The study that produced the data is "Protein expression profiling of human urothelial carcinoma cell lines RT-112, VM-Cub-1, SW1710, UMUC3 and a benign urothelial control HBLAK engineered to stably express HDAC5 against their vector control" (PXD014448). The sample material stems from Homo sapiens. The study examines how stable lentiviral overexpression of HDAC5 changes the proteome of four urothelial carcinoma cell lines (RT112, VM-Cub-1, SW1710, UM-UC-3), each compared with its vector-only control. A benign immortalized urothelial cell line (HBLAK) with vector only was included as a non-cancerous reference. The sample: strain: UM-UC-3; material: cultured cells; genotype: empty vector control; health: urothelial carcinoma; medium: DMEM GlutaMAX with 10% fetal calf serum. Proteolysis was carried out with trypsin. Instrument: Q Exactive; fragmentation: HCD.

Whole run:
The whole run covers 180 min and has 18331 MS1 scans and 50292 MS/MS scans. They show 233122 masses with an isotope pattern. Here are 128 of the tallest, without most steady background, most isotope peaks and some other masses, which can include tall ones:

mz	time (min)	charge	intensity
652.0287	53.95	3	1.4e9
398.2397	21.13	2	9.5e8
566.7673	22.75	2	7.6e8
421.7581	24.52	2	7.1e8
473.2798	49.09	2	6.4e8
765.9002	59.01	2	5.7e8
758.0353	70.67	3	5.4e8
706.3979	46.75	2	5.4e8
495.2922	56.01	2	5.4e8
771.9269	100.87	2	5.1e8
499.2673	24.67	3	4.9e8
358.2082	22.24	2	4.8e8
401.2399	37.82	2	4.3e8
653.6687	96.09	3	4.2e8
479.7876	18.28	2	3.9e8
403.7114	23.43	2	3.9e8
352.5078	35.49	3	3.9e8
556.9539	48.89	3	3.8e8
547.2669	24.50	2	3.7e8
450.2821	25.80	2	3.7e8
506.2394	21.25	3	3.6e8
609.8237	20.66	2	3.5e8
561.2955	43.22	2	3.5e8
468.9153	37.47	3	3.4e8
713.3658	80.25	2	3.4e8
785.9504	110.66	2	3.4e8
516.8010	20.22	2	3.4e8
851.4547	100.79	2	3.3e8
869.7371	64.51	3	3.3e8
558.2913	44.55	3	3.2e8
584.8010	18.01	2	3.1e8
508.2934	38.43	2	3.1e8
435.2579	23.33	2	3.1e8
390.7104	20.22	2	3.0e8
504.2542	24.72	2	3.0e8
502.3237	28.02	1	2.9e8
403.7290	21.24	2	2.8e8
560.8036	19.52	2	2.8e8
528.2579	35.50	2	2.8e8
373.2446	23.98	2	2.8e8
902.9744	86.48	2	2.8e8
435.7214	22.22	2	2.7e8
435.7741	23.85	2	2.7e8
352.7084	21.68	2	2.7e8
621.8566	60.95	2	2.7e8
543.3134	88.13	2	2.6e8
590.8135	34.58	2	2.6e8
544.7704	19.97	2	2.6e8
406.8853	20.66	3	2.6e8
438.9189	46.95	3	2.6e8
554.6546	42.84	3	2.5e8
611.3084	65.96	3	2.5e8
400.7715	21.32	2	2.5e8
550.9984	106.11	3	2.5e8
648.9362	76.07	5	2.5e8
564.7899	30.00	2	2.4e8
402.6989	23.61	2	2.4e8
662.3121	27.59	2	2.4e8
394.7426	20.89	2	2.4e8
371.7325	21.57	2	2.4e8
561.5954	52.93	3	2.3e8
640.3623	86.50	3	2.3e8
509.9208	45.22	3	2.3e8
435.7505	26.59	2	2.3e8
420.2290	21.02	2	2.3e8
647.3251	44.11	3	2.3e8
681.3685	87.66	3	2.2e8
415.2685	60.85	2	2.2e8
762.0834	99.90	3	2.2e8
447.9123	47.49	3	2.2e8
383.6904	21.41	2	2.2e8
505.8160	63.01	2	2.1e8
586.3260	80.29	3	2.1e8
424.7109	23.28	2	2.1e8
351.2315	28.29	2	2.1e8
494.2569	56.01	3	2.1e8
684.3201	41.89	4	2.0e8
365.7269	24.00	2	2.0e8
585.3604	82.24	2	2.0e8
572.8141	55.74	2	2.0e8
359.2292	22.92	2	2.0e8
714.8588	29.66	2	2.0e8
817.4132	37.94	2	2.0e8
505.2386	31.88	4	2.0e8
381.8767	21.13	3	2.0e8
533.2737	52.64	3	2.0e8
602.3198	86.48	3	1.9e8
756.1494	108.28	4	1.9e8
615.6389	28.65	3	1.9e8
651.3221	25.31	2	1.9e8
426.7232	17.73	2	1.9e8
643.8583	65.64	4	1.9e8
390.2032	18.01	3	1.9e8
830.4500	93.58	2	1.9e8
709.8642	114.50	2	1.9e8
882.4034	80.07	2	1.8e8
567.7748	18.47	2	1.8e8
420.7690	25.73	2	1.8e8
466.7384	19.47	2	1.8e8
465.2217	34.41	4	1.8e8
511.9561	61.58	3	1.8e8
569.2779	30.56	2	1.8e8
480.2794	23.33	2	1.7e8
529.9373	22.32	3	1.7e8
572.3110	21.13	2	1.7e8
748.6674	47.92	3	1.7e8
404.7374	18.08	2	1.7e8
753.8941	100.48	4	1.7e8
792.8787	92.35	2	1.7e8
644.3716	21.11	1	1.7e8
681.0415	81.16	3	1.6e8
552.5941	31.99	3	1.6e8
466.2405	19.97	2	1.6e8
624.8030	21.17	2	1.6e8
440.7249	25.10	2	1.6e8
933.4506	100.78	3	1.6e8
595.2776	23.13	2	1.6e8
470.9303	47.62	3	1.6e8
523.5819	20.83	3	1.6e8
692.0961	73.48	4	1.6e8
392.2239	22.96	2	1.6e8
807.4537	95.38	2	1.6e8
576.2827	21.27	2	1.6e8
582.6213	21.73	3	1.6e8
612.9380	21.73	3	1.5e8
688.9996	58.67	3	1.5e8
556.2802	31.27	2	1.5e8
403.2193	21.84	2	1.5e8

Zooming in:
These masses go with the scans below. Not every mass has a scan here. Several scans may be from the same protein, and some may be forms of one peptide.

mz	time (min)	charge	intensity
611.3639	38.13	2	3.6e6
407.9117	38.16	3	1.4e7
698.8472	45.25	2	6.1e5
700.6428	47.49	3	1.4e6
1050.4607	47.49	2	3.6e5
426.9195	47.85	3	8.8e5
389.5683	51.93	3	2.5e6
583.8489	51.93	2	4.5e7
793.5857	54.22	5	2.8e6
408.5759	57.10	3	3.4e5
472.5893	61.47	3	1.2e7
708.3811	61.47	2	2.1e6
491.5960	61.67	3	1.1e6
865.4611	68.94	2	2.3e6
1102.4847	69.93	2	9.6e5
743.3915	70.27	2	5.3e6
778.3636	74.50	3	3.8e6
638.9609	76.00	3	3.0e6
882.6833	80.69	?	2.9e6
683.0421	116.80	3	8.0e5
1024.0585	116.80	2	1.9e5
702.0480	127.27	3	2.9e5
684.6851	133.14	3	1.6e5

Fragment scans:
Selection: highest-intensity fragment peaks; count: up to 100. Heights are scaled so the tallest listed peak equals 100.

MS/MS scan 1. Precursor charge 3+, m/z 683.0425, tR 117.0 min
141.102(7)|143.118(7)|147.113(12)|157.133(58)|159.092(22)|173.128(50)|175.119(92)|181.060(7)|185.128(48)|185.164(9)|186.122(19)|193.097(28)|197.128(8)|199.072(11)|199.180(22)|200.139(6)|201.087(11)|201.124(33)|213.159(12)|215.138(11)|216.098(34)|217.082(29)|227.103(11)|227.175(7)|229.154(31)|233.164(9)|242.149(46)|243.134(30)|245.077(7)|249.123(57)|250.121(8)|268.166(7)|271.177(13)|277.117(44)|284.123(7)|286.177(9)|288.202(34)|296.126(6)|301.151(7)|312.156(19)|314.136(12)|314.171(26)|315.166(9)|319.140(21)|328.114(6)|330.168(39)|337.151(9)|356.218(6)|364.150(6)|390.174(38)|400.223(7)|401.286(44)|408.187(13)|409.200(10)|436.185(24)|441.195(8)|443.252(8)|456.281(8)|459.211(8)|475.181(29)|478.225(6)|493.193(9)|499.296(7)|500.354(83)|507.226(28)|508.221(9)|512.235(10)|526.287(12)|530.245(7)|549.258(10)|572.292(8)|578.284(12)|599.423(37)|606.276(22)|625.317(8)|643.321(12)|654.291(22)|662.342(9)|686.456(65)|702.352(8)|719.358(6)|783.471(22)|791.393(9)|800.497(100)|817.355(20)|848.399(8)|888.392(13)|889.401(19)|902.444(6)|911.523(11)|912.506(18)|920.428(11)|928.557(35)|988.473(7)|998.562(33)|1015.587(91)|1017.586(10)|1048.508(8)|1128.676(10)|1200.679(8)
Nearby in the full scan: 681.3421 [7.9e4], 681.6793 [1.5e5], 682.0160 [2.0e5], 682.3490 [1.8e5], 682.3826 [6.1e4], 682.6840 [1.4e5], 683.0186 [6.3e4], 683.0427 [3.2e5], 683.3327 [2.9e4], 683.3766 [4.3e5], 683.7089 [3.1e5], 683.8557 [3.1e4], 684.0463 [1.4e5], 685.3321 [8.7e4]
Suggested sequence: FESEILEAISQNSVVIIR (confidence 99%)
Protein: ATP-dependent RNA helicase A (DHX9, Q08211)
Peak identities:
- 157.133: AI-CO internal
- 175.119: y1
- 185.128: AI internal
- 185.164: VI-CO internal
- 199.072: ES-H2O internal
- 199.180: IL-CO internal
- 201.087: EA internal
- 213.159: VI internal
- 215.138: EI-CO internal
- 216.098: SQ internal
- 217.082: ES internal
- 227.175: IL internal
- 243.134: EI internal
- 249.123: a2
- 268.166: SVV-H2O internal
- 271.177: y2-NH3
- 277.117: b2
- 286.177: SVV internal
- 288.202: y2
- 301.151: NSV internal
- 314.171: LEA internal
- 356.218: EIL internal
- 364.150: b3
- 401.286: y3
- 443.252: SEIL internal
- 459.211: ESEI internal
- 475.181: b4-H2O
- 493.193: b4
- 499.296: y9-H2O(2+)
- 500.354: y4
- 578.284: a5
- 599.423: y5
- 606.276: b5
- 686.456: y6
- 719.358: b6
- 783.471: y7-NH3
- 800.497: y7
- 848.399: b7
- 911.523: y8-NH3
- 928.557: y8
- 998.562: y9-NH3
- 1015.587: y9
- 1128.676: y10
Likely co-fragmented peptide: SLEAEILQLQEELASSER (3+), giving b2 201.124, y4 478.225, b5 530.245, y5 549.258, y6 662.342, y7 791.393, y8 920.428

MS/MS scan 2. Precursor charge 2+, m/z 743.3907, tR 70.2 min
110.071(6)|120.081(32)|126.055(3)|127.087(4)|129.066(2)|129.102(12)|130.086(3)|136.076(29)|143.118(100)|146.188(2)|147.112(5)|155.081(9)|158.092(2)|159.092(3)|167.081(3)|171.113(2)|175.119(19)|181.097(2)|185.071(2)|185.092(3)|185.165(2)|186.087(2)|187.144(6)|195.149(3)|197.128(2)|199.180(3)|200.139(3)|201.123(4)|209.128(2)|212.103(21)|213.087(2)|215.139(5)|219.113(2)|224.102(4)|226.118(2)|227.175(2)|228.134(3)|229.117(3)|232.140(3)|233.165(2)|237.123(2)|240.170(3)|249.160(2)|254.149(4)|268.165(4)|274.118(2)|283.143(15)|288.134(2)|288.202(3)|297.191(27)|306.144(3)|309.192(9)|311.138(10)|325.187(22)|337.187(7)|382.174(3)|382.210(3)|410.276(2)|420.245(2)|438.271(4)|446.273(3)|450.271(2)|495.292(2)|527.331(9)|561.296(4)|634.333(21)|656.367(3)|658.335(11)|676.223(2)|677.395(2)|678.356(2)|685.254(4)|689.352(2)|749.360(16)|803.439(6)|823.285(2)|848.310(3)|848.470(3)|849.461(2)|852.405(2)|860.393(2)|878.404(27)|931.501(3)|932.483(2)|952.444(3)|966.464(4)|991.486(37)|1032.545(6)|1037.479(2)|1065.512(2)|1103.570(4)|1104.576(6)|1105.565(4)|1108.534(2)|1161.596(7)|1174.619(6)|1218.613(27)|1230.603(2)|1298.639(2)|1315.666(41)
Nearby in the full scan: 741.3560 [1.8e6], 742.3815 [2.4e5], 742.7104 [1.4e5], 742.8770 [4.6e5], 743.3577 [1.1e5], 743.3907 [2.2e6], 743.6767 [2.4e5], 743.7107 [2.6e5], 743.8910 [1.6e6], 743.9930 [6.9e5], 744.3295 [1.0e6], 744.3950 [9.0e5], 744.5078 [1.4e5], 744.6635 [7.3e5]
Suggested sequence: (cam)-IPGGIIEDSC(cam)VLR (confidence 90%)
Protein: T-complex protein 1 subunit gamma (CCT3, P49368)
Peak identities:
- 127.087: PG-CO internal
- 143.118: a1
- 155.081: PG internal
- 158.092: y1-NH3
- 171.113: b1
- 175.119: y1
- 199.180: II-CO internal
- 212.103: PGG internal
- 227.175: II internal
- 228.134: GGI internal
- 240.170: a2
- 268.165: b2
- 288.202: y2
- 297.191: a3
- 325.187: b3
- 382.210: b4
- 438.271: PGGII internal
- 495.292: b5
- 634.333: y5
- 658.335: y12(2+)
- 749.360: y6
- 860.393: y7-H2O
- 878.404: y7
- 991.486: y8
- 1104.576: y9
- 1161.596: y10
- 1218.613: y11
- 1298.639: y12-NH3
- 1315.666: y12

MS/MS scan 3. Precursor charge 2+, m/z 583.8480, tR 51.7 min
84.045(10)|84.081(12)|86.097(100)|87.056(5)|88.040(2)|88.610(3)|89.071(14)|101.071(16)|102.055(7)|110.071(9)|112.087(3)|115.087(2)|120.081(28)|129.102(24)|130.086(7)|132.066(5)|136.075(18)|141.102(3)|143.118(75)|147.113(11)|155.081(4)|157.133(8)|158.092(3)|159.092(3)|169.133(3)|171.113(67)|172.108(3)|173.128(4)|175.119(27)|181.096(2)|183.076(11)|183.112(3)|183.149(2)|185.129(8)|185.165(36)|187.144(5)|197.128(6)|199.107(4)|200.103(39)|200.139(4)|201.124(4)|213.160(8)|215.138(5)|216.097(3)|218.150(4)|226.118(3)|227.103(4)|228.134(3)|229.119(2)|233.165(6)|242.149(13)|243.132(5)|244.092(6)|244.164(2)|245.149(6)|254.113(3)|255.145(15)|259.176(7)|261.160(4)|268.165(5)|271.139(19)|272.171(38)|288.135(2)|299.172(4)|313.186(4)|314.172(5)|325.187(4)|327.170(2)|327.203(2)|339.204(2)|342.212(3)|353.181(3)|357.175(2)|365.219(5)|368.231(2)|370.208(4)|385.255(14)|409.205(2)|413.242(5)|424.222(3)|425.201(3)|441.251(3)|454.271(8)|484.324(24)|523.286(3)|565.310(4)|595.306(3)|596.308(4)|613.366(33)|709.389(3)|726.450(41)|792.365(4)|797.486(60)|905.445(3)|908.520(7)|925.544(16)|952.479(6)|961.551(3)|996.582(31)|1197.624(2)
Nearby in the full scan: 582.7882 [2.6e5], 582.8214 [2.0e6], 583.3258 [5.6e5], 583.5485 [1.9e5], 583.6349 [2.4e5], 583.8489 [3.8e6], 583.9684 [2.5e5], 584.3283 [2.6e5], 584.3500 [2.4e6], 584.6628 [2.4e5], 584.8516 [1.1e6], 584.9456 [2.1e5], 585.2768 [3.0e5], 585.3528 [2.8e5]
Suggested sequence: AVAQALEVIPR (confidence 99%)
Protein: T-complex protein 1 subunit gamma (CCT3, P49368)
Peak identities:
- 84.045: imm(E-H2O)
- 86.097: imm(L/I)
- 101.071: imm(Q)
- 102.055: imm(E)
- 112.087: imm(R-NH3)
- 143.118: a2
- 157.133: AL-CO internal
- 158.092: y1-NH3
- 171.113: b2
- 172.108: AQ-CO internal
- 175.119: y1
- 185.129: AL internal
- 185.165: VI-CO internal
- 200.103: AQ internal
- 201.124: EV-CO internal
- 213.160: VI internal
- 215.138: LE-CO internal
- 229.119: EV internal
- 242.149: b3
- 243.132: LE internal
- 255.145: y2-NH3
- 271.139: AQA internal
- 272.171: y2
- 299.172: VAQ internal
- 313.186: QAL internal
- 314.172: ALE internal
- 342.212: a4
- 353.181: b4-NH3
- 368.231: y3-NH3
- 370.208: b4
- 385.255: y3
- 413.242: ALEV internal
- 424.222: b5-NH3
- 454.271: y8-H2O(2+)
- 484.324: y4
- 613.366: y5
- 726.450: y6
- 797.486: y7
- 908.520: y8-NH3
- 925.544: y8
- 996.582: y9

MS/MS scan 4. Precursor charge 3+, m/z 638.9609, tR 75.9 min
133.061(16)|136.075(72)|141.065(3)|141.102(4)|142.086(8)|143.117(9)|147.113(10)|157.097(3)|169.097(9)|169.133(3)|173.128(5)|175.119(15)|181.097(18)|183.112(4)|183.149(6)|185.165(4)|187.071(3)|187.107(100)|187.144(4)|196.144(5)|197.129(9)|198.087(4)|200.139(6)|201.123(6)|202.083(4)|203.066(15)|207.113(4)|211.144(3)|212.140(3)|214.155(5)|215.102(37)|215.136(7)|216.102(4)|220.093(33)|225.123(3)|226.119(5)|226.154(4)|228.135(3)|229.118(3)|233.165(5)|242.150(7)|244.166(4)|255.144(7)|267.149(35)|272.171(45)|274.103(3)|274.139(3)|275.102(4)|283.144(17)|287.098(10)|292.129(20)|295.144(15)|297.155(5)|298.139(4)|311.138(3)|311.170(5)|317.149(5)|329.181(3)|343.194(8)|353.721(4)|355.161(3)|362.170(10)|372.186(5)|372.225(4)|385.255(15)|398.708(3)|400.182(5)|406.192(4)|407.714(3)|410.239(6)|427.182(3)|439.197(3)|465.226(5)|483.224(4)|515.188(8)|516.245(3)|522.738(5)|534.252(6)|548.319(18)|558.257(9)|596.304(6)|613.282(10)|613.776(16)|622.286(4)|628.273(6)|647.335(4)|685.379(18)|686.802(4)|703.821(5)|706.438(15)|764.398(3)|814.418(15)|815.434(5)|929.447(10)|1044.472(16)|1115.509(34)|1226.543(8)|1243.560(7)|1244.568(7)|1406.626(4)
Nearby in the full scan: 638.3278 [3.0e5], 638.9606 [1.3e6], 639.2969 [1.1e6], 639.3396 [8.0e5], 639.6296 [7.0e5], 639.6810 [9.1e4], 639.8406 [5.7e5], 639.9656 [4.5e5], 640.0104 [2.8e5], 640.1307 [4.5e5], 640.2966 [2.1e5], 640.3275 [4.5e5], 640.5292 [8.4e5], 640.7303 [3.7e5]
Suggested sequence: DVFFYQADDEHYIPR (confidence 99%)
Protein: Tubulin gamma-2 chain (TUBG2, Q9NRH3) (or a close relative)
Peak identities:
- 136.075: imm(Y)
- 175.119: y1
- 183.149: IP-CO internal
- 187.071: AD internal
- 187.107: a2
- 211.144: IP internal
- 215.102: b2
- 255.144: y2-NH3
- 267.149: FF-CO internal
- 272.171: y2
- 283.144: FY-CO internal
- 292.129: YQ internal
- 295.144: FF internal
- 311.138: FY internal
- 343.194: y5(2+)
- 362.170: b3
- 385.255: y3
- 398.708: y6-H2O(2+)
- 407.714: y6(2+)
- 439.197: FYQ internal
- 465.226: y7(2+)
- 522.738: y8(2+)
- 548.319: y4
- 558.257: y9(2+)
- 613.282: y10-H2O(2+)
- 613.776: y10-NH3(2+)
- 622.286: y10(2+)
- 685.379: y5
- 703.821: y11(2+)
- 814.418: y6
- 929.447: y7
- 1044.472: y8
- 1115.509: y9
- 1226.543: y10-NH3
- 1243.560: y10
- 1244.568: y10 isotope
- 1406.626: y11

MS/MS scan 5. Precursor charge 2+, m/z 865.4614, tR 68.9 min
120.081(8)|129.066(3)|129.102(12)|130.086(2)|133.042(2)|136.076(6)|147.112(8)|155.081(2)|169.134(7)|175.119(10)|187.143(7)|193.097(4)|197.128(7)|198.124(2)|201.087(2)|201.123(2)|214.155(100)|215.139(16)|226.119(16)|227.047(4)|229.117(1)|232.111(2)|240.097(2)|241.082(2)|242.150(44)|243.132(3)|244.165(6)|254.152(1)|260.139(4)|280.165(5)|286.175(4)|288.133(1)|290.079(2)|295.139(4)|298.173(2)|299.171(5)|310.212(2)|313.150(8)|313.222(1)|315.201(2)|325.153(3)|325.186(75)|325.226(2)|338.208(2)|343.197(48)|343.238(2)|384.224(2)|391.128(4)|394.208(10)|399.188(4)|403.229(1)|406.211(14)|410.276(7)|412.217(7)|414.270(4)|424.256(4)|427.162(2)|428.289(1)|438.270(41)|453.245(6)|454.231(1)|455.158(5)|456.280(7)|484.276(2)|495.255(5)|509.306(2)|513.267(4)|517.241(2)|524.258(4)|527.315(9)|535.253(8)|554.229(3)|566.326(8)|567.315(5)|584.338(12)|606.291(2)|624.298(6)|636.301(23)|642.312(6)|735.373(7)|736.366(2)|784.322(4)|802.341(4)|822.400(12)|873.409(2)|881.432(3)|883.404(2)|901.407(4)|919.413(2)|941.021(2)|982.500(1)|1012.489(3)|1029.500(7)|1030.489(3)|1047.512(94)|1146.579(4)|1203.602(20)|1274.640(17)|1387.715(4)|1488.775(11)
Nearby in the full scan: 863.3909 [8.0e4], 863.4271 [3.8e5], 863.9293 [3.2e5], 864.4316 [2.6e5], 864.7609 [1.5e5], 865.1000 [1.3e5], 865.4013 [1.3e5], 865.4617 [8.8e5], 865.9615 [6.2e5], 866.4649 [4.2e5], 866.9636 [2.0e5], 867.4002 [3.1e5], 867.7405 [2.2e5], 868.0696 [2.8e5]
Suggested sequence: (cam)-AITIAGVPQSVTEC(cam)VK (confidence 85%); alternatively something unlisted (confidence 15%)
Protein: Poly(rC)-binding protein 1 (PCBP1, Q15365)
Peak identities:
- 129.066: b1
- 129.102: y1-H2O
- 130.086: y1-NH3
- 133.042: imm(C(cam))
- 147.112: y1
- 169.134: VP-CO internal
- 187.143: IT-CO internal
- 197.128: VP internal
- 198.124: PQ-CO internal
- 201.123: VT internal
- 214.155: a2
- 215.139: IT internal
- 226.119: PQ internal
- 242.150: b2
- 286.175: TIA internal
- 290.079: EC(cam) internal
- 295.139: PQS-H2O internal
- 313.150: PQS internal
- 315.201: a3
- 325.186: b3-H2O
- 343.197: b3
- 391.128: TEC(cam) internal
- 406.211: y3
- 412.217: VPQS internal
- 428.289: a4
- 438.270: b4-H2O
- 456.280: b4
- 509.306: b5-H2O
- 513.267: PQSVT internal
- 517.241: y4-H2O
- 524.258: y9(2+)
- 527.315: b5
- 535.253: y4
- 566.326: b6-H2O
- 584.338: b6
- 636.301: y5
- 642.312: PQSVTE internal
- 735.373: y6
- 822.400: y7
- 1029.500: y9-H2O
- 1030.489: y9-NH3
- 1047.512: y9
- 1146.579: y10
- 1203.602: y11
- 1274.640: y12
- 1387.715: y13
- 1488.775: y14

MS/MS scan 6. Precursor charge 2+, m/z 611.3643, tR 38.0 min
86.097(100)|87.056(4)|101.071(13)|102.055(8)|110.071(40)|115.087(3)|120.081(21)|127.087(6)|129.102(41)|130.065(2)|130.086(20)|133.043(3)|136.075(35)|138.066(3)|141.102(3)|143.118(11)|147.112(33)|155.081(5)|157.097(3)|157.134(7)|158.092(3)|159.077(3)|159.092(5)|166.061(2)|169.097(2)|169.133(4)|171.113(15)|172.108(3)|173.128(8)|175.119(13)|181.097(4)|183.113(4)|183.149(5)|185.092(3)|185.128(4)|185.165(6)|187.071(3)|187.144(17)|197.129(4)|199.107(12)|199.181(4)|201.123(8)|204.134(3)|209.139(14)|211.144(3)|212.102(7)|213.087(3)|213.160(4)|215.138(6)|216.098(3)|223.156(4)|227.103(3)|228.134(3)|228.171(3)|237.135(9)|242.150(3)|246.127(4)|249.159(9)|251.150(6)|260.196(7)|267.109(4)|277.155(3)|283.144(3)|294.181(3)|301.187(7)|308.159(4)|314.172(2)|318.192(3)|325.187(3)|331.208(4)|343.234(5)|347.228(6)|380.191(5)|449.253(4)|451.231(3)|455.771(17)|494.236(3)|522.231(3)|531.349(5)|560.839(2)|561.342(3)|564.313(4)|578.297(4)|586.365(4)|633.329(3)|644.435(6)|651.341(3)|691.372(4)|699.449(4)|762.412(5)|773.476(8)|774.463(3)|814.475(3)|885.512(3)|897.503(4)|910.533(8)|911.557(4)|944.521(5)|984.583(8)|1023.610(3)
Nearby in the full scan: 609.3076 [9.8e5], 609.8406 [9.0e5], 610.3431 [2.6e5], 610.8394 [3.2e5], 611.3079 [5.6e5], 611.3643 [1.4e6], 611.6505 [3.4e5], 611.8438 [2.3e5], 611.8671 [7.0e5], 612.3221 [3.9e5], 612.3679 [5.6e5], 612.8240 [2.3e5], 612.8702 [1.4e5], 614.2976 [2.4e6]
Suggested sequence: TPLHEIALSIK (confidence 99%)
Protein: ATP-dependent RNA helicase A (DHX9, Q08211)
Peak identities:
- 86.097: imm(L/I)
- 102.055: imm(E)
- 110.071: imm(H)
- 129.102: y1-H2O
- 130.086: y1-NH3
- 147.112: y1
- 157.134: IA-CO internal
- 171.113: a2
- 173.128: LS-CO internal
- 181.097: b2-H2O
- 183.113: LS-H2O internal
- 183.149: PL-CO internal
- 185.128: IA internal
- 199.107: b2
- 201.123: LS internal
- 211.144: PL internal
- 223.156: LH-CO internal
- 251.150: LH internal
- 260.196: y2
- 267.109: HE internal
- 294.181: b3-H2O
- 314.172: EIA internal
- 347.228: y3
- 380.191: LHE internal
- 449.253: b4
- 451.231: HEIA internal
- 455.771: y8(2+)
- 531.349: y5
- 560.839: y10(2+)
- 561.342: y10(2+) isotope
- 578.297: b5
- 644.435: y6
- 691.372: b6
- 762.412: b7
- 773.476: y7
- 910.533: y8
- 944.521: b9-H2O
- 1023.610: y9

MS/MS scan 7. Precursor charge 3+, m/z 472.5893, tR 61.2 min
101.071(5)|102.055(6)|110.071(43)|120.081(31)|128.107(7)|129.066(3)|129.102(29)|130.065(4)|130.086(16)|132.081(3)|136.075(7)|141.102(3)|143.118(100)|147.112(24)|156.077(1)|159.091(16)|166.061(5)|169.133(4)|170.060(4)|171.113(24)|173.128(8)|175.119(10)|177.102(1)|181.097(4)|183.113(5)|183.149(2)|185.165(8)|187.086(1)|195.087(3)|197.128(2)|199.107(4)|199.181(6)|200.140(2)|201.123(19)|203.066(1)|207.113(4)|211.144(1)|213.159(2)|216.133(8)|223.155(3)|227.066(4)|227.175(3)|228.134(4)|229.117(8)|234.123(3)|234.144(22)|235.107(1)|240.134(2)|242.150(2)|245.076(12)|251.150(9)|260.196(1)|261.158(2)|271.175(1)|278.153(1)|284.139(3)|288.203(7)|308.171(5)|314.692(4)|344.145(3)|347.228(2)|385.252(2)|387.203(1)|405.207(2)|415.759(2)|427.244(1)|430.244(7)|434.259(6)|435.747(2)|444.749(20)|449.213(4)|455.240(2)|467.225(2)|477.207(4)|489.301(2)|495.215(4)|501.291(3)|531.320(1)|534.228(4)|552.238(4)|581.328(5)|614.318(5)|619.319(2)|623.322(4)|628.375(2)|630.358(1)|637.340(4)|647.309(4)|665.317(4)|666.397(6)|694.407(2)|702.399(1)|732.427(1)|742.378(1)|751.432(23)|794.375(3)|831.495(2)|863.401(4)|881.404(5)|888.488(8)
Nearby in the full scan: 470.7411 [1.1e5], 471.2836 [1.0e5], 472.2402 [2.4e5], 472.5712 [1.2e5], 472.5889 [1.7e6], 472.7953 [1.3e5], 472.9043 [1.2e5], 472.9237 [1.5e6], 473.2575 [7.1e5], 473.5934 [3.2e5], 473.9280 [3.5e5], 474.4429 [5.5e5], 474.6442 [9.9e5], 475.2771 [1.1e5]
Suggested sequence: AVEDIHGLFSLSK (confidence 99%)
Protein: Eukaryotic translation initiation factor 3 subunit A (EIF3A, Q14152)
Peak identities:
- 102.055: imm(E)
- 110.071: imm(H)
- 120.081: imm(F)
- 129.102: y1-H2O
- 130.086: y1-NH3
- 143.118: a2
- 147.112: y1
- 171.113: b2
- 173.128: SL-CO internal
- 183.113: SL-H2O internal
- 195.087: HG internal
- 201.123: SL internal
- 207.113: FS-CO internal
- 216.133: y2-H2O
- 223.155: IH-CO internal
- 227.066: ED-H2O internal
- 229.117: VE internal
- 234.144: y2
- 235.107: FS internal
- 245.076: ED internal
- 251.150: IH internal
- 261.158: LF internal
- 308.171: IHG internal
- 344.145: VED internal
- 347.228: y3
- 434.259: y4
- 435.747: y8-H2O(2+)
- 444.749: y8(2+)
- 455.240: HGLF internal
- 495.215: EDIH internal
- 501.291: y9(2+)
- 581.328: y5
- 614.318: y11-H2O(2+)
- 623.322: y11(2+)
- 647.309: b6-H2O
- 665.317: b6
- 694.407: y6
- 751.432: y7
- 888.488: y8

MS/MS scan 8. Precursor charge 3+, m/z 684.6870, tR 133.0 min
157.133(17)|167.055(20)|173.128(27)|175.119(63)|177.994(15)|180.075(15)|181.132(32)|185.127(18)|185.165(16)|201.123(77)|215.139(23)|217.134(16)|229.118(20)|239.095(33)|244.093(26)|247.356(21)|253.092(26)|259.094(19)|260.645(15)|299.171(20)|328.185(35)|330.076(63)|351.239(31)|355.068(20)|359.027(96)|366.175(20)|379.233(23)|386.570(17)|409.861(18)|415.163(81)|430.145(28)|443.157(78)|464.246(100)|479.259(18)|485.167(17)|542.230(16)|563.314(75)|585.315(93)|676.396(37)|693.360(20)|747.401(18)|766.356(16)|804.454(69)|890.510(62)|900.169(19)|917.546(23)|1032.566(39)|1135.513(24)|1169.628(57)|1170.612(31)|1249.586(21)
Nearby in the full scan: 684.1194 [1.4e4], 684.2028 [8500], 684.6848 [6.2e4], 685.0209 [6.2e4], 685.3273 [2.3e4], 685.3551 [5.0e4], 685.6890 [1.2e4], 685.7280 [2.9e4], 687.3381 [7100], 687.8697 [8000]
Suggested sequence: C(pyrocam)DAIVDLIHDIQIVSTTR (confidence 70%); alternatively something unlisted (confidence 30%)
Protein: Nuclear pore membrane glycoprotein 210 (NUP210, Q8TEM1), if the peptide is right
Peak identities:
- 157.133: AI-CO internal
- 175.119: y1
- 185.127: AI internal
- 201.123: DL-CO internal
- 229.118: DL internal
- 253.092: HD internal
- 328.185: IVD internal
- 330.076: b3
- 366.175: IHD internal
- 415.163: a4
- 443.157: b4
- 464.246: y4
- 479.259: DLIH internal
- 542.230: b5
- 563.314: y5
- 585.315: y10(2+)
- 676.396: y6
- 747.401: y13-NH3(2+)
- 804.454: y7
- 917.546: y8
- 1032.566: y9
- 1135.513: b10
- 1169.628: y10

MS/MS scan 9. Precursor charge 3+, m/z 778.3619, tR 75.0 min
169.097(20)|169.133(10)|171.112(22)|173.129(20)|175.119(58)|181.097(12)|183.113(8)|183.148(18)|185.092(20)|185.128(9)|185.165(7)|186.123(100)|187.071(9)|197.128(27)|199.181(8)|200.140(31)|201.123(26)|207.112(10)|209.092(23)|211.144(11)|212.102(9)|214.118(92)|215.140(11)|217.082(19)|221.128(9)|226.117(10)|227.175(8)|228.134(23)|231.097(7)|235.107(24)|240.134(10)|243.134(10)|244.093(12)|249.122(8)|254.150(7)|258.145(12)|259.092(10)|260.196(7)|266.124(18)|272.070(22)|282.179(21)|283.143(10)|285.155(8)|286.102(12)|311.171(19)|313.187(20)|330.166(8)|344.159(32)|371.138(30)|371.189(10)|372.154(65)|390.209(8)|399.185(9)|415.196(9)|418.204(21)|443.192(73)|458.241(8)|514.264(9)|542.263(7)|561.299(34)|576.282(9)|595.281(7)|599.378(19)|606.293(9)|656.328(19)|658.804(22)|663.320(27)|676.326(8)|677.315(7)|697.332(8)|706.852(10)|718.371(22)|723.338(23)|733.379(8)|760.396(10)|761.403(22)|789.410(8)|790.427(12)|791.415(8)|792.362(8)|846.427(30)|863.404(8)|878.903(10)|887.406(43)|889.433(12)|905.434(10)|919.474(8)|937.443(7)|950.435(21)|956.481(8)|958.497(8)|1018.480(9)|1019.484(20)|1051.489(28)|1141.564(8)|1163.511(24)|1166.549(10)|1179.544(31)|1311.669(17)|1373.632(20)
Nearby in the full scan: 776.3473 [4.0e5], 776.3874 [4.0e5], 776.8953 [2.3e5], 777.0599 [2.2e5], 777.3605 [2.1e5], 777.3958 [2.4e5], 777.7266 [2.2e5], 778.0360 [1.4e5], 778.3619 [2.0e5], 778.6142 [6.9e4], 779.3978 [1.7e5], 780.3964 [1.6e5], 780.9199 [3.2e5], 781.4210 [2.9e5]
Suggested sequence: Q(deam)PYAVSELAGHQTSAESWGTGR (confidence 98%)
Protein: Large ribosomal subunit protein uL4 (RPL4, P36578)
Peak identities:
- 175.119: y1
- 209.092: b2-H2O
- 240.134: AVS-H2O internal
- 258.145: AVS internal
- 266.124: AGH internal
- 330.166: SEL internal
- 372.154: b3-H2O
- 390.209: y4
- 443.192: b4-H2O
- 542.263: b5-H2O
- 576.282: y5
- 658.804: y12(2+)
- 663.320: y6
- 792.362: y7
- 863.404: y8
- 878.903: y17-NH3(2+)
- 887.406: y17(2+)
- 889.433: b8
- 950.435: y9
- 1051.489: y10
- 1179.544: y11
- 1373.632: y13

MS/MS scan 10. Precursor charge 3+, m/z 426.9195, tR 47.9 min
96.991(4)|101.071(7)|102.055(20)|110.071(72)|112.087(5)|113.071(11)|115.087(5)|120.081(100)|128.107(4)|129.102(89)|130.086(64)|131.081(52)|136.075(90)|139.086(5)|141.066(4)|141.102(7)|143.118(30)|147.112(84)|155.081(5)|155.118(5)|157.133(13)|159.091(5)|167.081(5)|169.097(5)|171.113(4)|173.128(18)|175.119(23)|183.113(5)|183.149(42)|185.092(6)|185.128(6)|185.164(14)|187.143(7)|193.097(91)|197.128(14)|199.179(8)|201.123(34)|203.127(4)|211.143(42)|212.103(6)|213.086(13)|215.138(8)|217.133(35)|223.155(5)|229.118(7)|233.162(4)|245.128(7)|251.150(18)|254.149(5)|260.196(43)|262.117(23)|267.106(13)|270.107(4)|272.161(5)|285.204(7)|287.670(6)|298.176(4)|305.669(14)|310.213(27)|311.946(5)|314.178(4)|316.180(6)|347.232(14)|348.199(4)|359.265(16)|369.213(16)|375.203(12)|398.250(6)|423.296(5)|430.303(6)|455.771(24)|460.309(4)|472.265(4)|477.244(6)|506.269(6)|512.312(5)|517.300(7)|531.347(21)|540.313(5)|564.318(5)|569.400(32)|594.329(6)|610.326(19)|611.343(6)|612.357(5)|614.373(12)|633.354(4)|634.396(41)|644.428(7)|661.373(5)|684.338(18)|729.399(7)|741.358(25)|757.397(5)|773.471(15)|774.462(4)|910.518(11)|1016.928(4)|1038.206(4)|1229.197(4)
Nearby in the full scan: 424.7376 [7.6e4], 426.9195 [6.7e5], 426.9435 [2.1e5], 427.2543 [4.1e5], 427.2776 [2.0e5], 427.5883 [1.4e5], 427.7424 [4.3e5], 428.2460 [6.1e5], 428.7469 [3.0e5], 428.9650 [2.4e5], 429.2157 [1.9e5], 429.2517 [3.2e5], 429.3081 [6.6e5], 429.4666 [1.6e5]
Compared with scan 6, this peptide measures about 57.02 Da heavier. The peaks in common include scan 6's y1, y2, y3, y5, y6, y7, y8 and y8(2+). Shifted by that mass: scan 6's b4 to 506.269.
Suggested sequence: (cam)-TPLHEIALSIK (confidence 70%); alternatively something unlisted (confidence 30%)
Protein: ATP-dependent RNA helicase A (DHX9, Q08211), if the peptide is right
Peak identities:
- 102.055: imm(E)
- 110.071: imm(H)
- 129.102: y1-H2O
- 130.086: y1-NH3
- 131.081: a1
- 147.112: y1
- 254.149: ALS-H2O internal
- 260.196: y2
- 272.161: ALS internal
- 347.232: y3
- 348.199: PLH internal
- 369.213: b3
- 455.771: y8(2+)
- 460.309: y4
- 477.244: PLHE internal
- 506.269: b4
- 512.312: y9(2+)
- 531.347: y5
- 644.428: y6
- 773.471: y7
- 910.518: y8

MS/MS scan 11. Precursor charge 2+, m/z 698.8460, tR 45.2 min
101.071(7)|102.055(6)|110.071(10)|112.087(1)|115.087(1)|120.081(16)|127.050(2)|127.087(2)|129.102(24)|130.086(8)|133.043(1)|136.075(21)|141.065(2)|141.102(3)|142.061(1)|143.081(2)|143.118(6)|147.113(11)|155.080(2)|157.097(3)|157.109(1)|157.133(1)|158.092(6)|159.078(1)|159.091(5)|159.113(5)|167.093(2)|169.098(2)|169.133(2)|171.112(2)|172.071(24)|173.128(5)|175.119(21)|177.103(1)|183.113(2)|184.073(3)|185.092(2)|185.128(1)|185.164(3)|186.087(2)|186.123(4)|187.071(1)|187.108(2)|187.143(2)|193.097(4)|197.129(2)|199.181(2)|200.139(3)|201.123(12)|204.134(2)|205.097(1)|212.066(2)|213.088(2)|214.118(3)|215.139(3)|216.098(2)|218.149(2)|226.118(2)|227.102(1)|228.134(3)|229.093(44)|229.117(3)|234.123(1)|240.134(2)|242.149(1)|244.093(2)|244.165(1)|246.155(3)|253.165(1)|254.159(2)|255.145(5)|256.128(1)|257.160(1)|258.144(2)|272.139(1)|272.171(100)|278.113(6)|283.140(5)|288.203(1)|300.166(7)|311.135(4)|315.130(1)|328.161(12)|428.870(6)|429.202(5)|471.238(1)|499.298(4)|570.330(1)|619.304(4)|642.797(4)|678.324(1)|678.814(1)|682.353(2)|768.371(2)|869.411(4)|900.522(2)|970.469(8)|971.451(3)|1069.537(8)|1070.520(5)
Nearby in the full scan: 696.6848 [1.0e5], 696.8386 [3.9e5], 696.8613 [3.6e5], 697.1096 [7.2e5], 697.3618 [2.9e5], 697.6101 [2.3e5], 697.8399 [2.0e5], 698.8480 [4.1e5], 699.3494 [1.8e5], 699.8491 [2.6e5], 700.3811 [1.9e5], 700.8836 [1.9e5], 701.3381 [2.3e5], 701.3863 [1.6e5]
Suggested sequence: NGGVVTTAFYDPR (confidence 99%)
Protein: Large ribosomal subunit protein uL15m (MRPL15, Q9P015)
Peak identities:
- 112.087: imm(R-NH3)
- 120.081: imm(F)
- 129.102: GV-CO internal
- 136.075: imm(Y)
- 157.097: GV internal
- 157.109: y1-H2O
- 158.092: y1-NH3
- 172.071: b2
- 173.128: VT-CO internal
- 175.119: y1
- 183.113: VT-H2O internal
- 185.092: DP-CO internal
- 201.123: VT internal
- 212.066: b3-NH3
- 213.088: DP internal
- 214.118: GGV internal
- 229.093: b3
- 254.159: y2-H2O
- 255.145: y2-NH3
- 272.171: y2
- 300.166: a4
- 311.135: b4-NH3
- 328.161: b4
- 682.353: b8-H2O
- 768.371: y6
- 869.411: y7
- 970.469: y8
- 1069.537: y9

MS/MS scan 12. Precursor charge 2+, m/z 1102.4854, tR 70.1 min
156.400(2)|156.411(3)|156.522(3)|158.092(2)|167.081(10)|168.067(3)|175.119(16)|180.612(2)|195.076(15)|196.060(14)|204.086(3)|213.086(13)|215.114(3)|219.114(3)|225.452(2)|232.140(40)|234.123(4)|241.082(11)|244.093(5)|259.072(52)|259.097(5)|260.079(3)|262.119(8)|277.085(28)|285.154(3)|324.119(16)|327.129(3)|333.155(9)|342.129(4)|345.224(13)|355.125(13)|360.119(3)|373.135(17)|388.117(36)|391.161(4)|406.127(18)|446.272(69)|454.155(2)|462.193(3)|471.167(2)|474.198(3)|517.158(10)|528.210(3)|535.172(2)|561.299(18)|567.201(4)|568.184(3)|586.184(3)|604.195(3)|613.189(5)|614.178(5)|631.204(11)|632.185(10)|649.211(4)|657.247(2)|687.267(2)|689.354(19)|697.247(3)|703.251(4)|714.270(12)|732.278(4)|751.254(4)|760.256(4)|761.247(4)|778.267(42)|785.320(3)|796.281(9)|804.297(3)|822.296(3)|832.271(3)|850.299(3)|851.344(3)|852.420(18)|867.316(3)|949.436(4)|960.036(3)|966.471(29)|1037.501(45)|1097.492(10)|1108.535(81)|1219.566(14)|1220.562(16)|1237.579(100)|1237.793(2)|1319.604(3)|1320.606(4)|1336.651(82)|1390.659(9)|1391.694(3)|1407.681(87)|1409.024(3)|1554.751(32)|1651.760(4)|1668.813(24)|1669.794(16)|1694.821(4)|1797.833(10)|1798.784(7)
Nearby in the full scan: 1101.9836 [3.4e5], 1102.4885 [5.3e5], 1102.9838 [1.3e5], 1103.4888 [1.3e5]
Suggested sequence: unassigned

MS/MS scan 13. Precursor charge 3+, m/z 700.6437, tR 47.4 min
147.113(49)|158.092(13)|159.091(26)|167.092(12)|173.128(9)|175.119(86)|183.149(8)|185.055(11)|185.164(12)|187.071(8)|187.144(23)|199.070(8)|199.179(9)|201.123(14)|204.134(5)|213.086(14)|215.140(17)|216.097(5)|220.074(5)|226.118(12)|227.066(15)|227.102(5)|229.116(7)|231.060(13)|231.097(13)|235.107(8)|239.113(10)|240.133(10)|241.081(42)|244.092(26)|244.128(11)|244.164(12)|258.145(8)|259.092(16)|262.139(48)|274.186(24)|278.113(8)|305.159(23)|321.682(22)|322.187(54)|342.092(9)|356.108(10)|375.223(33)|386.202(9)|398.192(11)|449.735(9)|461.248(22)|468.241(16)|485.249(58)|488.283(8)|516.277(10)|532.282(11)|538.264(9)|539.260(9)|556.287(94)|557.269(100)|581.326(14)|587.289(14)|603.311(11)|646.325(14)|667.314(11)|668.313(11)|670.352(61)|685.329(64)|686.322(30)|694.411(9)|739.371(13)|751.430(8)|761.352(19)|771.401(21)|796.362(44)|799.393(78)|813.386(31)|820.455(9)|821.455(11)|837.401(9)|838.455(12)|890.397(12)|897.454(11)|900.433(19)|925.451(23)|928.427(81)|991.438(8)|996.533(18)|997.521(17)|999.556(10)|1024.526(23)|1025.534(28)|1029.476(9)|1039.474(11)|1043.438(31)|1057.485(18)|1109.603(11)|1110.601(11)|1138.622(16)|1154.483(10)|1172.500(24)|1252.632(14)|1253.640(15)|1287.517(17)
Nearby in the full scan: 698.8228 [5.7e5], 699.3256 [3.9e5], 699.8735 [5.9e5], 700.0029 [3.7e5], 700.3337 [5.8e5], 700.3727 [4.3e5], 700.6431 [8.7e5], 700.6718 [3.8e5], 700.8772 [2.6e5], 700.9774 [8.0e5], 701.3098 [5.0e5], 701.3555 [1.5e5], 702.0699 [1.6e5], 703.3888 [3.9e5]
Suggested sequence: GIRDDIEEEDDQEAYFR (confidence 99%)
Protein: ATP-dependent RNA helicase DDX42 (DDX42, Q86XP3)
Peak identities:
- 158.092: y1-NH3
- 175.119: y1
- 201.123: DI-CO internal
- 216.097: DQ-CO internal
- 229.116: DI internal
- 231.060: DD internal
- 231.097: EE-CO internal
- 235.107: AY internal
- 241.081: EE-H2O internal
- 244.092: DQ internal
- 259.092: EE internal
- 305.159: y2-NH3
- 322.187: y2
- 398.192: y6-H2O(2+)
- 485.249: y3
- 539.260: b5-H2O
- 556.287: y4
- 557.269: b5
- 667.314: y5-H2O
- 670.352: b6
- 685.329: y5
- 771.401: a7
- 796.362: y6-NH3
- 799.393: b7
- 813.386: y6
- 928.427: b8
- 1029.476: a9
- 1039.474: b9-H2O
- 1043.438: y8
- 1057.485: b9
- 1154.483: b10-H2O
- 1172.500: b10
- 1287.517: b11

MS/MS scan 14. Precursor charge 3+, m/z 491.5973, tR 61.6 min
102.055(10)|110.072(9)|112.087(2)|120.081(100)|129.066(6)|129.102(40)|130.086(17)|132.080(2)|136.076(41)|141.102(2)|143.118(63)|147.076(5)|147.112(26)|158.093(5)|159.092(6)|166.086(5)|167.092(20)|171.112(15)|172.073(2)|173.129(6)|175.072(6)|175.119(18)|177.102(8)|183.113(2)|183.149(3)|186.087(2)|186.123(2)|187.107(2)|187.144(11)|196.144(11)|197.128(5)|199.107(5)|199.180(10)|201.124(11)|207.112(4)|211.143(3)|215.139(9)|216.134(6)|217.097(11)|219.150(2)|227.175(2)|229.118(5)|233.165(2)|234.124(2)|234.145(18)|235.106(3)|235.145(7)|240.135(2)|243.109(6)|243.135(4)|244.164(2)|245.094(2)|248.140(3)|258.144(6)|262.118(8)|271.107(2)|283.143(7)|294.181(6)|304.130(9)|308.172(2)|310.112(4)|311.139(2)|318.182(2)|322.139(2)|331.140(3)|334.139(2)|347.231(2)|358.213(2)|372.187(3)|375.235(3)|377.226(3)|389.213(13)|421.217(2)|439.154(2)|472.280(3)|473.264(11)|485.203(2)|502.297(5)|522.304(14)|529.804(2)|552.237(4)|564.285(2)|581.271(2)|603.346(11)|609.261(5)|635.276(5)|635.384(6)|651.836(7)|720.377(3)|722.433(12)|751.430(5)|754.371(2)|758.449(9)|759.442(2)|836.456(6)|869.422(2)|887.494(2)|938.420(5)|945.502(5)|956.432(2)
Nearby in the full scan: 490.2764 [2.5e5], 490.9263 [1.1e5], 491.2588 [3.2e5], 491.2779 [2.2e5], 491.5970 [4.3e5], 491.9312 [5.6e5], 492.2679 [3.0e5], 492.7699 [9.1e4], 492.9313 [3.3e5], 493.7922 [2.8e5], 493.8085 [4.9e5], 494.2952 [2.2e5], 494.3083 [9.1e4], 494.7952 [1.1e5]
Relative to scan 7, this peptide measures about 57.02 Da heavier. Shared peaks include scan 7's b2, y1, y2, y3 and y7. Moved by the same mass, divided by the ion's charge: that scan's y8 to 945.502, y8(2+) to 473.264, y9(2+) to 529.804, y11(2+) to 651.836.
Suggested sequence: AVEDIH(cam)GLFSLSK (confidence 75%); alternatively something unlisted (confidence 25%)
Protein: Eukaryotic translation initiation factor 3 subunit A (EIF3A, Q14152), if the peptide is right
Peak identities:
- 102.055: imm(E)
- 110.072: imm(H)
- 120.081: imm(F)
- 129.102: y1-H2O
- 130.086: y1-NH3
- 143.118: a2
- 147.112: y1
- 171.112: b2
- 216.134: y2-H2O
- 234.145: y2
- 235.145: y2 isotope
- 318.182: GLF internal
- 347.231: y3
- 473.264: y8(2+)
- 529.804: y9(2+)
- 552.237: EDIH(cam) internal
- 651.836: y11(2+)
- 751.430: y7
- 945.502: y8

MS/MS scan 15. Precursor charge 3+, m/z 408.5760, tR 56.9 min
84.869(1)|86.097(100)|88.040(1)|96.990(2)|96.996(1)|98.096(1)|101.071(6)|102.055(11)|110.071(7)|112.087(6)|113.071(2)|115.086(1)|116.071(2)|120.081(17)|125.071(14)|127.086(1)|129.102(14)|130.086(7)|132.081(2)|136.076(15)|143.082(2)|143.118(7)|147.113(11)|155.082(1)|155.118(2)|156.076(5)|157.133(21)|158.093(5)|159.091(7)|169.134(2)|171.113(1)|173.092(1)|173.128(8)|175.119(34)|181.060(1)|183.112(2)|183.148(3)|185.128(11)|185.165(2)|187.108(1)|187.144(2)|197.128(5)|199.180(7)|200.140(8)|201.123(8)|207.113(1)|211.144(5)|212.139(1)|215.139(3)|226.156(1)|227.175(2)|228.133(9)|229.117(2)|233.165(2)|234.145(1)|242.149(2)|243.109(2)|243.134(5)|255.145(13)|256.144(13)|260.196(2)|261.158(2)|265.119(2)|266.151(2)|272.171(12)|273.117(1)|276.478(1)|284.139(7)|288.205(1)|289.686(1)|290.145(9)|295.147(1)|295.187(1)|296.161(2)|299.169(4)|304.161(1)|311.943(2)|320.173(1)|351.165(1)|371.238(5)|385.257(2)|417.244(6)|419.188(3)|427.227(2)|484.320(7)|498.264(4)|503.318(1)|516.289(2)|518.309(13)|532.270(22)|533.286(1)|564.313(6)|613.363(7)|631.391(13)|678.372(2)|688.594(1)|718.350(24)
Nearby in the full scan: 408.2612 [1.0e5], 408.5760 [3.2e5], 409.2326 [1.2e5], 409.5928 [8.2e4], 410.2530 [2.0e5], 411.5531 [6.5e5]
Compared with scan 3, the neutral mass is about 57.02 Da heavier. Recurring here: scan 3's y1, y2, y3, y4 and y5. Moved by the same mass: scan 3's b2 to 228.133, b3 to 299.169, b4 to 427.227.
Suggested sequence: (cam)-AVAQALEVIPR (confidence 70%); alternatively something unlisted (confidence 30%)
Protein: T-complex protein 1 subunit gamma (CCT3, P49368), if the peptide is right
Peak identities:
- 86.097: imm(L/I)
- 101.071: a1
- 102.055: imm(E)
- 112.087: imm(R-NH3)
- 158.093: y1-NH3
- 175.119: y1
- 200.140: a2
- 228.133: b2
- 255.145: y2-NH3
- 272.171: y2
- 299.169: b3
- 385.257: y3
- 427.227: b4
- 484.320: y4
- 498.264: b5
- 613.363: y5

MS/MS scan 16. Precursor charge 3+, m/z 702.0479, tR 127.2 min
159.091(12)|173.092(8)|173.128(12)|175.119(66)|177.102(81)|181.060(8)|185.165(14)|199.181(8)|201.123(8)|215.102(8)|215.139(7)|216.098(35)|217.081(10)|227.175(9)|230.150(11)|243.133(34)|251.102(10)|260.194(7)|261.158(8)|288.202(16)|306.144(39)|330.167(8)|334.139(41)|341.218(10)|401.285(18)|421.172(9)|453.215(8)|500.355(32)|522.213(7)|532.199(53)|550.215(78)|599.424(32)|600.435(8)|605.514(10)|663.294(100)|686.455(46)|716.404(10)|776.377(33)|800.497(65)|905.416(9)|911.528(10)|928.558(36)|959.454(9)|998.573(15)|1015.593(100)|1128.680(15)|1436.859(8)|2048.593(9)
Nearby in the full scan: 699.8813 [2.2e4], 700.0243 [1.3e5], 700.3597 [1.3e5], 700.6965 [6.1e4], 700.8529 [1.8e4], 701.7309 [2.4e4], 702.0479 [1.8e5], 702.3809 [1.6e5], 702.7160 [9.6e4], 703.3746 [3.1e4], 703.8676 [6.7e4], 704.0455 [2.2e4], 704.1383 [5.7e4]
Relative to scan 1, this peptide measures about 57.02 Da heavier. Shared peaks include that scan's y3, y4, y5, y6, y7, y8, y9 and y10. Shifted by that mass: scan 1's b2 to 334.139, b3 to 421.172, b4 to 550.215, b5 to 663.294, b6 to 776.377.
Suggested sequence: (cam)-FESEILEAISQNSVVIIR (confidence 75%); alternatively something unlisted (confidence 25%)
Protein: ATP-dependent RNA helicase A (DHX9, Q08211), if the peptide is right
Peak identities:
- 173.128: IS-CO internal
- 175.119: y1
- 177.102: a1
- 199.181: IL-CO internal
- 201.123: IS internal
- 215.139: EI-CO internal
- 216.098: SQ internal
- 217.081: ES internal
- 227.175: IL internal
- 243.133: EI internal
- 288.202: y2
- 306.144: a2
- 330.167: SEI internal
- 334.139: b2
- 401.285: y3
- 421.172: b3
- 500.355: y4
- 532.199: b4-H2O
- 550.215: b4
- 599.424: y5
- 663.294: b5
- 686.455: y6
- 776.377: b6
- 800.497: y7
- 905.416: b7
- 911.528: y8-NH3
- 928.558: y8
- 998.573: y9-NH3
- 1015.593: y9
- 1128.680: y10

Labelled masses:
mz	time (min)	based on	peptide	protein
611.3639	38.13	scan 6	TPLHEIALSIK	DHX9
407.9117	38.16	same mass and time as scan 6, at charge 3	TPLHEIALSIK	DHX9
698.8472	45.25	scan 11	NGGVVTTAFYDPR	MRPL15
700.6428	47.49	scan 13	GIRDDIEEEDDQEAYFR	DDX42
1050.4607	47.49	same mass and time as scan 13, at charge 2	GIRDDIEEEDDQEAYFR	DDX42
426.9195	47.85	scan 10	(cam)-TPLHEIALSIK (uncertain)	DHX9, if the peptide is right
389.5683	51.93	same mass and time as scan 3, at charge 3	AVAQALEVIPR	CCT3
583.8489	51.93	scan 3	AVAQALEVIPR	CCT3
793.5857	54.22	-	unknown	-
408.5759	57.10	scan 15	(cam)-AVAQALEVIPR (uncertain)	CCT3, if the peptide is right
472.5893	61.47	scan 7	AVEDIHGLFSLSK	EIF3A
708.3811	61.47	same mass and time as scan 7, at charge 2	AVEDIHGLFSLSK	EIF3A
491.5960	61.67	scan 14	AVEDIH(cam)GLFSLSK (uncertain)	EIF3A, if the peptide is right
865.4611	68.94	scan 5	(cam)-AITIAGVPQSVTEC(cam)VK	PCBP1
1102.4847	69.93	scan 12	unknown	-
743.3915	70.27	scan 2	(cam)-IPGGIIEDSC(cam)VLR	CCT3
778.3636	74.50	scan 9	Q(deam)PYAVSELAGHQTSAESWGTGR	RPL4
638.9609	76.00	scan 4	DVFFYQADDEHYIPR	TUBG2 (or a close relative)
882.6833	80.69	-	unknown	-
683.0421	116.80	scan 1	FESEILEAISQNSVVIIR	DHX9
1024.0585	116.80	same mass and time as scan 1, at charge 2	FESEILEAISQNSVVIIR	DHX9
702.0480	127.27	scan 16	(cam)-FESEILEAISQNSVVIIR (uncertain)	DHX9, if the peptide is right
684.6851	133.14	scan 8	C(pyrocam)DAIVDLIHDIQIVSTTR (uncertain)	NUP210, if the peptide is right

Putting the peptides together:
- Scans 1 and 6: 2 peptides of ATP-dependent RNA helicase A (DHX9, Q08211). These scans cover residues 393-410 and 796-806 of its 1270 residues. Scans 10 and 16 may belong here too.
- Scans 2 and 3: 2 peptides of T-complex protein 1 subunit gamma (CCT3, P49368). These scans cover residues 204-216 and 439-449 of its 545 residues. Scan 15 may belong here too.